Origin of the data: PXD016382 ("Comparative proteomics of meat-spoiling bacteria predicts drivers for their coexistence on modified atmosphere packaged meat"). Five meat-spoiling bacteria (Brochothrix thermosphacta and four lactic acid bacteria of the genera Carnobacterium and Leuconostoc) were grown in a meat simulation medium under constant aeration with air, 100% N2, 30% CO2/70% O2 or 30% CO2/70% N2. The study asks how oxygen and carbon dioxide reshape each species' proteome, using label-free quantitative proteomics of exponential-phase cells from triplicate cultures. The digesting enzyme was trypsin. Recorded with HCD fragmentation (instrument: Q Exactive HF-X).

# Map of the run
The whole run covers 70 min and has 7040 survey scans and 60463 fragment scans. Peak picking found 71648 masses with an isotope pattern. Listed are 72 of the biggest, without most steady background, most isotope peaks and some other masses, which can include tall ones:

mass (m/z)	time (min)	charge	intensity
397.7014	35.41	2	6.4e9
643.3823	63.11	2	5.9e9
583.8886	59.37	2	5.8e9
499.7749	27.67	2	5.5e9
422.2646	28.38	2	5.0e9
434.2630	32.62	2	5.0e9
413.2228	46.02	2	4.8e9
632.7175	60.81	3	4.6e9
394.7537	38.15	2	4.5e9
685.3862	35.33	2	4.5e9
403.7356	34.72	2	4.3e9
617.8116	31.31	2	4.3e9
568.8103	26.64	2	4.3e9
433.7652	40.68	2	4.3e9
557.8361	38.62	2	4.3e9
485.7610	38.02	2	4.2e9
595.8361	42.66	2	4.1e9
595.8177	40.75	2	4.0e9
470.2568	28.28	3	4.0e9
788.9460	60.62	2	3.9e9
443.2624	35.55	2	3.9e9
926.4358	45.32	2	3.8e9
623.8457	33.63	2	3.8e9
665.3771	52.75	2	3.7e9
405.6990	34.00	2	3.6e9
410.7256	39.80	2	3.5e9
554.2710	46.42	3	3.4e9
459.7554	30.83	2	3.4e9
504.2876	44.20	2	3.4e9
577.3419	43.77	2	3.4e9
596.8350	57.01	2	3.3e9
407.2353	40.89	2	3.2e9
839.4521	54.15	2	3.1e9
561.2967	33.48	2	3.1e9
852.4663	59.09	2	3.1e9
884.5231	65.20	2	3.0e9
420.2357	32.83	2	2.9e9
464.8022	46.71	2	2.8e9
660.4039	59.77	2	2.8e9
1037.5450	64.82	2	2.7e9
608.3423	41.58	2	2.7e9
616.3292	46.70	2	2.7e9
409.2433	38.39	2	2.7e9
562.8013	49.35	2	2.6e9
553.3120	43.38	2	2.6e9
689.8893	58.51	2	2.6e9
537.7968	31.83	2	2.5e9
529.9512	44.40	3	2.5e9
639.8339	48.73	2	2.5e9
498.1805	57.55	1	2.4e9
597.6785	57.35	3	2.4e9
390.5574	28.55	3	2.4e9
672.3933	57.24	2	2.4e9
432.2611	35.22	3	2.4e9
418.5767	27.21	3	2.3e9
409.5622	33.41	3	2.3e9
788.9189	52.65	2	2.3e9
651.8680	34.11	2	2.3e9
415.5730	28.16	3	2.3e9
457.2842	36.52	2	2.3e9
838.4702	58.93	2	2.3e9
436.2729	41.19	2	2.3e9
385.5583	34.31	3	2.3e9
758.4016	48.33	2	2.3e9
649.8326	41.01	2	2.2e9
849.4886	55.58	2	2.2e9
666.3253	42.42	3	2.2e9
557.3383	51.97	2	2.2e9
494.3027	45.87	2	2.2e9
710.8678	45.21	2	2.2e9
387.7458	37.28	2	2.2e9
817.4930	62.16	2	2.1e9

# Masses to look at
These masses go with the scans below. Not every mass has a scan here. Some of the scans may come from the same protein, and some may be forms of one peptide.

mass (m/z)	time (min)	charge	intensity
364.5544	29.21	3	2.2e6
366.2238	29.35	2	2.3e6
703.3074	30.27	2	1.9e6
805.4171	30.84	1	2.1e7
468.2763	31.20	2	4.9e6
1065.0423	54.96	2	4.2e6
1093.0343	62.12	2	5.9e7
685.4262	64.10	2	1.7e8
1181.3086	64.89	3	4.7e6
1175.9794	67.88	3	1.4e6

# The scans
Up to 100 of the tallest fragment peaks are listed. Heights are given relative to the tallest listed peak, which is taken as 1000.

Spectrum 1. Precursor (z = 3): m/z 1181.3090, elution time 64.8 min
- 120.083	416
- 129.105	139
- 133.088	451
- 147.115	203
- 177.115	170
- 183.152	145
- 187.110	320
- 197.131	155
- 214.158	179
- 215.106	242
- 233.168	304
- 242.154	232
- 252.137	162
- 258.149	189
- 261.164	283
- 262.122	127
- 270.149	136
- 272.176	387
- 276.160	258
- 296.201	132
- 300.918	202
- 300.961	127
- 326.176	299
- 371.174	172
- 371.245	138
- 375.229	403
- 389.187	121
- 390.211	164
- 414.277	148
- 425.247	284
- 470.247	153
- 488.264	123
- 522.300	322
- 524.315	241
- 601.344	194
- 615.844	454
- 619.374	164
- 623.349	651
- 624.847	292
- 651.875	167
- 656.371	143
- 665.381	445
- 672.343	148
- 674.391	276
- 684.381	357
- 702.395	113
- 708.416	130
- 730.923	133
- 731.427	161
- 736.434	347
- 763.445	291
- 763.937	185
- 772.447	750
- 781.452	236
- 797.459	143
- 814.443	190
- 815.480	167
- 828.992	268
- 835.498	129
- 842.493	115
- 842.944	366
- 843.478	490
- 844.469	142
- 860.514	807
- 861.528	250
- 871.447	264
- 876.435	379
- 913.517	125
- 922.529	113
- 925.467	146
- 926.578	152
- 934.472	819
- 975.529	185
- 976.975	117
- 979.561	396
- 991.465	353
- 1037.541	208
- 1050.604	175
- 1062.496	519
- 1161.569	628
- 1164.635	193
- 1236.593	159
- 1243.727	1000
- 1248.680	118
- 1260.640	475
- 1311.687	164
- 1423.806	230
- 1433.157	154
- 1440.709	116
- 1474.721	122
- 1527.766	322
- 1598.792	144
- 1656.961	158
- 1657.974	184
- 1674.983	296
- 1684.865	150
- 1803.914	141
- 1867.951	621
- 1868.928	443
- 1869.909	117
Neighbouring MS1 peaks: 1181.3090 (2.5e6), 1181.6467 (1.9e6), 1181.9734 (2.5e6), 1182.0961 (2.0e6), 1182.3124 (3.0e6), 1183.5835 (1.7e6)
Candidate sequences:
  QLPIHSALPFGSVLTLPATASEM[Oxidation]NAGSVITFVEK, probability 0.99
Protein: NADH-dependent alcohol dehydrogenase (CNY62_00410, A0A1D2LK50)
Explained peaks: 147.115 y1+; 276.160 y2+; 375.229 y3+; 522.300 y4+; 623.349 y5+; 736.434 y6+; 835.498 y7+; 922.529 y8+; 979.561 y9+; 1050.604 y10+; 1164.635 y11+; 1311.687 y12+; 1440.709 y13+; 1527.766 y14+; 1598.792 y15+; 1867.951 y18+; 934.472 y18++; 242.154 b2+; 860.514 b8+; 1248.680 b12+; 624.847 b12++; 674.391 b13++; 730.923 b14++; 781.452 b15++; 1674.983 b16+; 129.105 y1-H2O+; 258.149 y2-H2O+; 925.467 y18-H2O++; 842.493 b8-H2O+; 843.478 b8-NH3+; 615.844 b12-H2O++; 665.381 b13-H2O++; 772.447 b15-H2O++; 1656.961 b16-H2O+; 1657.974 b16-NH3+; 828.992 b16-H2O++; 913.517 b18-NH3++; 214.158 a2+; 252.137 int(PAT-H2O); 270.149 int(PAT); 389.187 int(PFGS); 601.344 int(PFGSVL); 120.083 F immonium; 731.427 b14++ 13C

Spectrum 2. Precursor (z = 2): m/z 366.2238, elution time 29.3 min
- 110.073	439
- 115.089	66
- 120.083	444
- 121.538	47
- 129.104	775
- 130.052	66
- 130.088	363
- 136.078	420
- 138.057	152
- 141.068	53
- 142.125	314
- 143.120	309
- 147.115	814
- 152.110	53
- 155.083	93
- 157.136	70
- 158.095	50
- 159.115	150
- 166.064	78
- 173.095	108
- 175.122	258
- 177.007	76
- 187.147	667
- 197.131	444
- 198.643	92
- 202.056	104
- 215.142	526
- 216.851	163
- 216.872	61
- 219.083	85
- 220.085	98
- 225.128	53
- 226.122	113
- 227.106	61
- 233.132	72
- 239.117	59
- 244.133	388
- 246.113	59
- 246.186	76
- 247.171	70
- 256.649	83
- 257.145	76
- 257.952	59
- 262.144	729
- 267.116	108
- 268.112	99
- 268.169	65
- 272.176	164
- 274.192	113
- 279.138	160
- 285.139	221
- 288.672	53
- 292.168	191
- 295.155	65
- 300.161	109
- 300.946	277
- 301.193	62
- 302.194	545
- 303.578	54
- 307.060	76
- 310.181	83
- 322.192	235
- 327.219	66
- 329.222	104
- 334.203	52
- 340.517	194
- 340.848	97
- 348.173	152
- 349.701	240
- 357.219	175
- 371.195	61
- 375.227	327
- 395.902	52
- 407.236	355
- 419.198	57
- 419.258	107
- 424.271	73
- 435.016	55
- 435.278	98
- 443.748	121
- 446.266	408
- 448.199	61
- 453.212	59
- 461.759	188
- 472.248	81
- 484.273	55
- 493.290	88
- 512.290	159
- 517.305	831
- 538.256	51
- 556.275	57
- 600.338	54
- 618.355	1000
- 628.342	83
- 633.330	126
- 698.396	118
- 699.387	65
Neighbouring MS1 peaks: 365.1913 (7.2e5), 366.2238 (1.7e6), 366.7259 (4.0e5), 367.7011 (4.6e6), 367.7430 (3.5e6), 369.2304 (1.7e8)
Candidate sequences:
  ITAAIDK, probability 0.99
Protein: NADH-dependent alcohol dehydrogenase (CNY62_00410, A0A1D2LK50)
Explained peaks: 147.115 y1+; 262.144 y2+; 375.227 y3+; 446.266 y4+; 517.305 y5+; 618.355 y6+; 215.142 b2+; 357.219 b4+; 129.104 y1-H2O+; 130.088 y1-NH3+; 244.133 y2-H2O+; 600.338 y6-H2O+; 197.131 b2-H2O+; 268.169 b3-H2O+; 187.147 a2+; 329.222 a4+; 300.161 int(AID); 371.195 int(AAID)

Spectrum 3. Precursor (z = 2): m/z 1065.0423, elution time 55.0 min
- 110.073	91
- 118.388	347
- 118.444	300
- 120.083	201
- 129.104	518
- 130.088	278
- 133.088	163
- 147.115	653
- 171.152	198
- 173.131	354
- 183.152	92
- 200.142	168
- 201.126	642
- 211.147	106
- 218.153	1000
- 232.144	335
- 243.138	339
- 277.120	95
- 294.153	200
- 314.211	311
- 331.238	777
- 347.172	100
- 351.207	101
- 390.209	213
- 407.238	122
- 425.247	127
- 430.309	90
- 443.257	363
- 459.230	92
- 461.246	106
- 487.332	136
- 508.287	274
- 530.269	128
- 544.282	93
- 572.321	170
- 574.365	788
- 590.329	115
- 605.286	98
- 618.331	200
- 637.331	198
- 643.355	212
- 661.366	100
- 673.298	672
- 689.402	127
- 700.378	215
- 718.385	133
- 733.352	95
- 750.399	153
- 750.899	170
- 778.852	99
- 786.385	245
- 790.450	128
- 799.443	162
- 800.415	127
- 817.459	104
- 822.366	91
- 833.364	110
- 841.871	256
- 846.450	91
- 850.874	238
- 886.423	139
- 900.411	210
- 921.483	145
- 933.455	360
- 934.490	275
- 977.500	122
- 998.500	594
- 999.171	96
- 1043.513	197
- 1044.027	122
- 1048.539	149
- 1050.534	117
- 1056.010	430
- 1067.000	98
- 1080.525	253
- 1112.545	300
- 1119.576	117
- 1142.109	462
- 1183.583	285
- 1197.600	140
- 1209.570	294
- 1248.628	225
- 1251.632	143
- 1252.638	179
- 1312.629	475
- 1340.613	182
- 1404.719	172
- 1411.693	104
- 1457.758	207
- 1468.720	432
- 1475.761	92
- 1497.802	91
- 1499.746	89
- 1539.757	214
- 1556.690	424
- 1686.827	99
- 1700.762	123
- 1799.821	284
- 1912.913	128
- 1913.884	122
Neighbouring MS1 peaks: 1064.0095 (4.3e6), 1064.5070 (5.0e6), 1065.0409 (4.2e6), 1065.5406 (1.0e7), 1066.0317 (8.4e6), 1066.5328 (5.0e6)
Candidate sequences:
  TVLEFAGVEANPTYETLM[Oxidation]K, probability 0.99
Protein: NADH-dependent alcohol dehydrogenase (CNY62_00410, A0A1D2LK50)
Explained peaks: 147.115 y1+; 294.153 y2+; 407.238 y3+; 508.287 y4+; 637.331 y5+; 998.500 y8+; 1112.545 y9+; 1183.583 y10+; 1312.629 y11+; 1411.693 y12+; 1468.720 y13+; 1539.757 y14+; 1686.827 y15+; 201.126 b2+; 314.211 b3+; 443.257 b4+; 590.329 b5+; 661.366 b6+; 718.385 b7+; 817.459 b8+; 129.104 y1-H2O+; 130.088 y1-NH3+; 390.209 y3-NH3+; 1048.539 y9-CH4SO+; 1119.576 y10-CH4SO+; 1248.628 y11-CH4SO+; 1404.719 y13-CH4SO+; 1475.761 y14-CH4SO+; 425.247 b4-H2O+; 572.321 b5-H2O+; 643.355 b6-H2O+; 700.378 b7-H2O+; 799.443 b8-H2O+; 173.131 a2+; 461.246 int(LEFA); 120.083 F immonium
Probably co-isolated: TREGNDLFFEMTDSGVIAK (2+), giving 218.153 y2+; 331.238 y3+; 430.309 y4+; 487.332 y5+; 574.365 y6+; 673.298 b6+; 786.385 b7+; 921.483 y9+; 933.455 b8+; 1050.534 y10+; 1080.525 b9+; 1197.600 y11+; 1209.570 b10+; 1340.613 b11+; 1457.758 y13+; 1556.690 b13+; 1799.821 b16+; 1912.913 b17+

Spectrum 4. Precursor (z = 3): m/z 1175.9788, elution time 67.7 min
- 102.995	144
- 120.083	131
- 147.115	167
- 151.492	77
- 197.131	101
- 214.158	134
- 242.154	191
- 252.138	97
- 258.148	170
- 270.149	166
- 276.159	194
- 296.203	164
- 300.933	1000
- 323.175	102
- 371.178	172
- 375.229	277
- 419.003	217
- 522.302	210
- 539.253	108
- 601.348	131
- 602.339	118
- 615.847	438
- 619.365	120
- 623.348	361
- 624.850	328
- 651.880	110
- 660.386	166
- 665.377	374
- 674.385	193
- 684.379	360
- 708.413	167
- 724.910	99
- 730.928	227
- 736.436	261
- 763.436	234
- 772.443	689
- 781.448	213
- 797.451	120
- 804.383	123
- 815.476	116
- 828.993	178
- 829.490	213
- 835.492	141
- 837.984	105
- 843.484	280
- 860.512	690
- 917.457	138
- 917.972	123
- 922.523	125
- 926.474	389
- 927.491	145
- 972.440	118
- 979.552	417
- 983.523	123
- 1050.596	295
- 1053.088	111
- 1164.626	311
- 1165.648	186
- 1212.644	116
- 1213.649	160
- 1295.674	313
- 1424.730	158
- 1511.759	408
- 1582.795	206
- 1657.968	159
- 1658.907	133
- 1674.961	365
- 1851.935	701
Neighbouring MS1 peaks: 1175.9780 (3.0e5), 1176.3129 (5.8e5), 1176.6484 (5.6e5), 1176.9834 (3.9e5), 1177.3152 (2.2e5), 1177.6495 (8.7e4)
Compared with scan 1, this peptide measures about 15.99 Da lighter. Shared peaks include scan 1's y4+, y5+, y6+, y7+, y8+, y9+, y10+ and y11+. Moved by the same mass: that scan's y12+ to 1295.674, y13+ to 1424.730, y14+ to 1511.759, y15+ to 1582.795, y18+ to 1851.935.
Candidate sequences:
  QLPIHSALPFGSVLTLPATASEMNAGSVITFVEK, probability 0.99
Protein: NADH-dependent alcohol dehydrogenase (CNY62_00410, A0A1D2LK50)
Explained peaks: 147.115 y1+; 276.159 y2+; 375.229 y3+; 522.302 y4+; 623.348 y5+; 736.436 y6+; 835.492 y7+; 922.523 y8+; 979.552 y9+; 1050.596 y10+; 1164.626 y11+; 1295.674 y12+; 1424.730 y13+; 1511.759 y14+; 1582.795 y15+; 1851.935 y18+; 926.474 y18++; 242.154 b2+; 860.512 b8+; 624.850 b12++; 674.385 b13++; 730.928 b14++; 781.448 b15++; 1674.961 b16+; 837.984 b16++; 258.148 y2-H2O+; 917.457 y18-H2O++; 917.972 y18-NH3++; 843.484 b8-NH3+; 615.847 b12-H2O++; 665.377 b13-H2O++; 772.443 b15-H2O++; 1657.968 b16-NH3+; 828.993 b16-H2O++; 829.490 b16-NH3++; 214.158 a2+; 252.138 int(PAT-H2O); 270.149 int(PAT); 619.365 int(PIHSAL); 120.083 F immonium

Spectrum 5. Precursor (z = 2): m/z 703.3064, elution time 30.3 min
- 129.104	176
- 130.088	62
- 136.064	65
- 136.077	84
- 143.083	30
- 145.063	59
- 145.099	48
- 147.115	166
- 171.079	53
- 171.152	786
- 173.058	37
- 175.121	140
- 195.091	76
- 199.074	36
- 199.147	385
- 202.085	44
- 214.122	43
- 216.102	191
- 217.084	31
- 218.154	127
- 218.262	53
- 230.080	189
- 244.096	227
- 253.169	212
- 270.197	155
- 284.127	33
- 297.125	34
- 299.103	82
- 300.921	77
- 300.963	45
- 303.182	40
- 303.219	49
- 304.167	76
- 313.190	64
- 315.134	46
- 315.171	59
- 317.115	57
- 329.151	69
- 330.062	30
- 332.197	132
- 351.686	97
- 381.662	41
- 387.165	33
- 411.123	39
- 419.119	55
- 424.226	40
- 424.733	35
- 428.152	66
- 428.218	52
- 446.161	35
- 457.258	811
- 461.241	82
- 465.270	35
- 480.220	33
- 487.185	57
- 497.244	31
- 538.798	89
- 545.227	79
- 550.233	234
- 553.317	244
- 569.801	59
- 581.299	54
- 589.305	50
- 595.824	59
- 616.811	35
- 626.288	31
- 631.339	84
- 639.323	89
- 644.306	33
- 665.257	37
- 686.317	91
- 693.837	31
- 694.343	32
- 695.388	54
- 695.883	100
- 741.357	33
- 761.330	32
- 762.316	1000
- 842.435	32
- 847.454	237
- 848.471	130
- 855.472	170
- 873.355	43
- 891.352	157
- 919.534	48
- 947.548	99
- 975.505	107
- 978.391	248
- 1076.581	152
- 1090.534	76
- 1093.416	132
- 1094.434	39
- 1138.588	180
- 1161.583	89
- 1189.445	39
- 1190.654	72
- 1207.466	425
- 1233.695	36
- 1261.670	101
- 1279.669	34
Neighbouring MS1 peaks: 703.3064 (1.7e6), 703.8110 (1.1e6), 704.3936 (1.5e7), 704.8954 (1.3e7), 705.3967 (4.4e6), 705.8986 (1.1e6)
Candidate sequences:
  VVNDSEPDYN[Ammonia-loss]DR, probability 0.70
  none of these, probability 0.30
Protein: NADH-dependent alcohol dehydrogenase (CNY62_00410, A0A1D2LK50), if the peptide is right
Explained peaks: 175.121 y1+; 387.165 y3+; 550.233 y4+; 665.257 y5+; 762.316 y6+; 381.662 y6++; 891.352 y7+; 978.391 y8+; 1093.416 y9+; 1207.466 y10+; 199.147 b2+; 313.190 b3+; 428.218 b4+; 644.306 b6+; 741.357 b7+; 873.355 y7-H2O+; 1189.445 y10-H2O+; 497.244 b5-H2O+; 626.288 b6-H2O+; 171.152 a2+; 299.103 int(NDS-H2O); 317.115 int(NDS); 329.151 int(VND); 136.077 Y immonium

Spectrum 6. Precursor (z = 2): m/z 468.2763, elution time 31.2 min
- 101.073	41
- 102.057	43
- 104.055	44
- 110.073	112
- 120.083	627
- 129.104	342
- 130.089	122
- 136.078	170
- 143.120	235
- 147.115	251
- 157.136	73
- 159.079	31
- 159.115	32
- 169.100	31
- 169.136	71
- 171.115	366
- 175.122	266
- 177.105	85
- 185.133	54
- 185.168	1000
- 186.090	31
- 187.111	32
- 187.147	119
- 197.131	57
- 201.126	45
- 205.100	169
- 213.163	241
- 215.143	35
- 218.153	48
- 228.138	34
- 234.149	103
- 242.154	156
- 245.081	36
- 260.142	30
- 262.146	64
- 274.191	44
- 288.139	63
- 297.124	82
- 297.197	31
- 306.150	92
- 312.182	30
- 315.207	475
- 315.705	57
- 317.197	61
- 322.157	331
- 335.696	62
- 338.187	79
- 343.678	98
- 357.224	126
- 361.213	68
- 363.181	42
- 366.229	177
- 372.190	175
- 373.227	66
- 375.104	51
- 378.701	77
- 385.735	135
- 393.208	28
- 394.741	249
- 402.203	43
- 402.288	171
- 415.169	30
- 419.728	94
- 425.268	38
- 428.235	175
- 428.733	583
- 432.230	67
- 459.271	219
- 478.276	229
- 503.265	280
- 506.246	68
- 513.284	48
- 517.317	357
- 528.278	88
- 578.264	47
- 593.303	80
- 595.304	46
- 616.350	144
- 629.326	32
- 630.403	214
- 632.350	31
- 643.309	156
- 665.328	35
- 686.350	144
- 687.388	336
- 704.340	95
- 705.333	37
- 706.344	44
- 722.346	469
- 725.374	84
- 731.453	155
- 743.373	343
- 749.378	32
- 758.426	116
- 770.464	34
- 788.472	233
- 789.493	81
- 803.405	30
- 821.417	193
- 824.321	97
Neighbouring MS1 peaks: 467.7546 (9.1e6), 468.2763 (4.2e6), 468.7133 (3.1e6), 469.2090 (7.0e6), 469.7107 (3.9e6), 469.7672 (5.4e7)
Candidate sequences:
  FGTIDKVR, probability 0.99
Protein: NADH-dependent alcohol dehydrogenase (CNY62_00410, A0A1D2LK50)
Explained peaks: 175.122 y1+; 274.191 y2+; 402.288 y3+; 517.317 y4+; 630.403 y5+; 315.705 y5++; 731.453 y6+; 366.229 y6++; 788.472 y7+; 394.741 y7++; 205.100 b2+; 306.150 b3+; 357.224 y6-H2O++; 770.464 y7-H2O+; 385.735 y7-H2O++; 288.139 b3-H2O+; 177.105 a2+; 459.271 precursor-H2O++; 120.083 F immonium
Probably co-isolated: LVEDYPAK (2+), giving 147.115 y1+; 213.163 b2+; 218.153 y2+; 315.207 y3+; 478.276 y4+; 593.303 y5+; 722.346 y6+; 821.417 y7+

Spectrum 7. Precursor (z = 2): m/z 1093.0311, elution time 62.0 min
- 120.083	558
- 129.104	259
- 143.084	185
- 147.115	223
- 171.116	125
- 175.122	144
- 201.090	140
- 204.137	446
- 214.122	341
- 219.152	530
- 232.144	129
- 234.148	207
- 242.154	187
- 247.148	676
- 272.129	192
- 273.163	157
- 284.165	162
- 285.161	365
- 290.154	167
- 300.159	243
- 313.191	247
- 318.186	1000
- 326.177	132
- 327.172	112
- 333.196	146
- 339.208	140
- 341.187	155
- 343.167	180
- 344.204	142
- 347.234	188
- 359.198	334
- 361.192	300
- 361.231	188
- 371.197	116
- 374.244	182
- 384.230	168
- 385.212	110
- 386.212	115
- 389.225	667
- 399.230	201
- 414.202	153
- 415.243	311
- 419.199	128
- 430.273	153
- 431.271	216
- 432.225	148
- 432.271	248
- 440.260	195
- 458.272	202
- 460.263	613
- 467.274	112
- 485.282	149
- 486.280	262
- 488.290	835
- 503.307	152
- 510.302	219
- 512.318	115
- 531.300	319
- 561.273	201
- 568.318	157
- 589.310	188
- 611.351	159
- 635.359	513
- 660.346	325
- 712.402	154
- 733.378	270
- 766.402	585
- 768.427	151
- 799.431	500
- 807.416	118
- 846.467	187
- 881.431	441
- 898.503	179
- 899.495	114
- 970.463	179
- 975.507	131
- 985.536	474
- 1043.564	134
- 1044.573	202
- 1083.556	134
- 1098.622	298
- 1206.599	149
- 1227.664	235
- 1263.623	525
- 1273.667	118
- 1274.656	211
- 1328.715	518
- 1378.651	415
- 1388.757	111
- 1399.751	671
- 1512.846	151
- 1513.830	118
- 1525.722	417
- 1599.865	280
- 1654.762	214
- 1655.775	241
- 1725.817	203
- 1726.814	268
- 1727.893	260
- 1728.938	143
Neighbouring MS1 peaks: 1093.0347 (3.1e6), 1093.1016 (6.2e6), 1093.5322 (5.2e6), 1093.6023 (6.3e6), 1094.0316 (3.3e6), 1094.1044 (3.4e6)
Candidate sequences:
  FVAAAAEFDGDPIDMFGGGIGK, probability 0.99
Protein: NADH-dependent alcohol dehydrogenase (CNY62_00410, A0A1D2LK50)
Explained peaks: 147.115 y1+; 204.137 y2+; 374.244 y4+; 431.271 y5+; 488.290 y6+; 635.359 y7+; 766.402 y8+; 881.431 y9+; 1206.599 y12+; 1263.623 y13+; 1378.651 y14+; 1525.722 y15+; 1654.762 y16+; 1725.817 y17+; 247.148 b2+; 318.186 b3+; 389.225 b4+; 460.263 b5+; 531.300 b6+; 660.346 b7+; 807.416 b8+; 129.104 y1-H2O+; 219.152 a2+; 361.231 a4+; 503.307 a6+; 214.122 int(AAA); 242.154 int(VAA); 272.129 int(AAE); 285.161 int(AAAA); 313.191 int(VAAA); 326.177 int(DPI); 343.167 int(AAAE); 419.199 int(AAEF); 120.083 F immonium; 1655.775 y16+ 13C; 1726.814 y17+ 13C

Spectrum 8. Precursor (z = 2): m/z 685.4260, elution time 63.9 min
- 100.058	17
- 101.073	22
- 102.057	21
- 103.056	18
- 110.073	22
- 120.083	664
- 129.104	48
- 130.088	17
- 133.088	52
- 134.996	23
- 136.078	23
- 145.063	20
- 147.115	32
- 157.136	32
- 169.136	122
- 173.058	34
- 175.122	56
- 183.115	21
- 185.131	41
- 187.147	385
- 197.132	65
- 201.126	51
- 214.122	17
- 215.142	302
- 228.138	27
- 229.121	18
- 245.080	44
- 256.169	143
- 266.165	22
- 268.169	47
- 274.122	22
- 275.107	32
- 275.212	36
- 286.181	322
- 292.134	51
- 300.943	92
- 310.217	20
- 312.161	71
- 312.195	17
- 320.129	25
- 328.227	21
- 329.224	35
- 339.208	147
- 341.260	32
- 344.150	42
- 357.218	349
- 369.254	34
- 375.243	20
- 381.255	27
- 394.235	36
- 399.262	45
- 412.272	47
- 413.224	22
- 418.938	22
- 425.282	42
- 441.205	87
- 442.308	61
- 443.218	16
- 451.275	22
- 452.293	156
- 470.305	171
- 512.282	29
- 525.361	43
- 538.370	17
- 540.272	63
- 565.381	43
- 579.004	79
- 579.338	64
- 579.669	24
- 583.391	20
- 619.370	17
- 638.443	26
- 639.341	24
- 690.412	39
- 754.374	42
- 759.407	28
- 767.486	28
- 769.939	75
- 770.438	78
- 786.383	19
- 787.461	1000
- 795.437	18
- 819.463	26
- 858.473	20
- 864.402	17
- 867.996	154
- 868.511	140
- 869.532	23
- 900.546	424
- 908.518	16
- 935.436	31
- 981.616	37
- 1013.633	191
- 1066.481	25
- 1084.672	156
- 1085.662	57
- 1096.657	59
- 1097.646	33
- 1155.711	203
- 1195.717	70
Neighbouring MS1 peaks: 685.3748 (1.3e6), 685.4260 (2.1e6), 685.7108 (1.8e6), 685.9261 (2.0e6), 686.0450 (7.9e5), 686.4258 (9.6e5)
Candidate sequences:
  TLAAILPAMLTVR, probability 0.99
Protein: NADH-dependent alcohol dehydrogenase (CNY62_00410, A0A1D2LK50)
Explained peaks: 175.122 y1+; 375.243 y3+; 619.370 y5+; 690.412 y6+; 787.461 y7+; 394.235 y7++; 900.546 y8+; 1013.633 y9+; 1084.672 y10+; 1155.711 y11+; 215.142 b2+; 286.181 b3+; 357.218 b4+; 470.305 b5+; 583.391 b6+; 1096.657 b11+; 770.438 y7-NH3+; 197.132 b2-H2O+; 268.169 b3-H2O+; 339.208 b4-H2O+; 452.293 b5-H2O+; 565.381 b6-H2O+; 187.147 a2+; 329.224 a4+; 442.308 a5+; 157.136 int(LA-CO); 183.115 int(TV-H2O); 185.131 int(LA); 201.126 int(TV); 256.169 int(LAA); 369.254 int(LAAI)

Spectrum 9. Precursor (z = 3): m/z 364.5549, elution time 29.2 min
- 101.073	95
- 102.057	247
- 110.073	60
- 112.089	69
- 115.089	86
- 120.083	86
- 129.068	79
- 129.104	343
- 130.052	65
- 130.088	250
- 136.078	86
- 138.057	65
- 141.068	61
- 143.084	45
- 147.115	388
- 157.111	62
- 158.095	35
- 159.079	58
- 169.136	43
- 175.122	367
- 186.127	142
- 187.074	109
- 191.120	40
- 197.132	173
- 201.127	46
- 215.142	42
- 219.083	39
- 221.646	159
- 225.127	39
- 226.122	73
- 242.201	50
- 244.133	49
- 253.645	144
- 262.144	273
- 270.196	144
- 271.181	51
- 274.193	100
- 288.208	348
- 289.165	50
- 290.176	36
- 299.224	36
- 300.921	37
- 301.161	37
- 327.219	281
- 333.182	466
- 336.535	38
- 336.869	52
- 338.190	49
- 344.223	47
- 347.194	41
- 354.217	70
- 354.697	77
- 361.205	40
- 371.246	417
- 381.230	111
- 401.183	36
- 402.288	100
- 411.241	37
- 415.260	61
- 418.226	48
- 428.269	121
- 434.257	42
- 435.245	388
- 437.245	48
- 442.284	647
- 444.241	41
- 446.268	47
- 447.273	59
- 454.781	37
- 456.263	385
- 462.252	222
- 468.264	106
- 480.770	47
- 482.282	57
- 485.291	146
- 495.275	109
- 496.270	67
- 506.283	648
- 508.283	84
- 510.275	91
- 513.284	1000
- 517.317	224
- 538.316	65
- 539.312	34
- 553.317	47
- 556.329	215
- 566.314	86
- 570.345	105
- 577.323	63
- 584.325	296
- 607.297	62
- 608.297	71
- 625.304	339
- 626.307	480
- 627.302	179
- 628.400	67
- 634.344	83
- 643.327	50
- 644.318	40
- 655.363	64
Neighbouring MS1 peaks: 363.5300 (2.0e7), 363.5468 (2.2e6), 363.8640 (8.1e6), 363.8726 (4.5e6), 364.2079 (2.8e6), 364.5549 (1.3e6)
Against scan 6, this peptide measures about 156.10 Da heavier. Shared peaks include scan 6's y1+, y2+, y3+ and y4+. Moved by the same mass: that scan's b2+ to 361.205 (b3+ here), b3+ to 462.252 (b4+ here).
Candidate sequences:
  RFGTIDKVR, probability 0.90
Protein: NADH-dependent alcohol dehydrogenase (CNY62_00410, A0A1D2LK50)
Explained peaks: 175.122 y1+; 274.193 y2+; 402.288 y3+; 517.317 y4+; 361.205 b3+; 462.252 b4+; 157.111 y1-H2O+; 158.095 y1-NH3+; 444.241 b4-H2O+; 434.257 a4+; 112.089 R-NH3 immonium; 120.083 F immonium
Probably co-isolated: RIGEGAAM[Oxidation]LR (3+), giving 270.196 b2+; 288.208 y2+; 327.219 b3+; 435.245 y3+; 456.263 b4+; 506.283 y4+; 513.284 b5+; 577.323 y5+; 584.325 b6+; 634.344 y6+; 655.363 b7+

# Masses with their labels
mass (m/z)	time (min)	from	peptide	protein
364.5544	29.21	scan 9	RFGTIDKVR	NADH-dependent alcohol dehydrogenase (A0A1D2LK50)
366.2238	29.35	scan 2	ITAAIDK	NADH-dependent alcohol dehydrogenase (A0A1D2LK50)
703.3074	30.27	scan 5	VVNDSEPDYN[Ammonia-loss]DR (uncertain)	NADH-dependent alcohol dehydrogenase (A0A1D2LK50), if the peptide is right
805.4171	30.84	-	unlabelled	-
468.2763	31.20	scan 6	FGTIDKVR	NADH-dependent alcohol dehydrogenase (A0A1D2LK50)
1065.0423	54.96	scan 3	TVLEFAGVEANPTYETLM[Oxidation]K	NADH-dependent alcohol dehydrogenase (A0A1D2LK50)
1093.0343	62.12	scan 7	FVAAAAEFDGDPIDMFGGGIGK	NADH-dependent alcohol dehydrogenase (A0A1D2LK50)
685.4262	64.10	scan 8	TLAAILPAMLTVR	NADH-dependent alcohol dehydrogenase (A0A1D2LK50)
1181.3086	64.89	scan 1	QLPIHSALPFGSVLTLPATASEM[Oxidation]NAGSVITFVEK	NADH-dependent alcohol dehydrogenase (A0A1D2LK50)
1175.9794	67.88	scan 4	QLPIHSALPFGSVLTLPATASEMNAGSVITFVEK	NADH-dependent alcohol dehydrogenase (A0A1D2LK50)

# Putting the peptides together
- Scans 1, 2, 3, 4, 6, 7, 8 and 9: 7 peptides of NADH-dependent alcohol dehydrogenase (CNY62_00410, A0A1D2LK50). These scans cover residues 44-52, 59-77, 104-159, 287-299 and 326-332 of its 390 residues. Scan 5 may belong here too.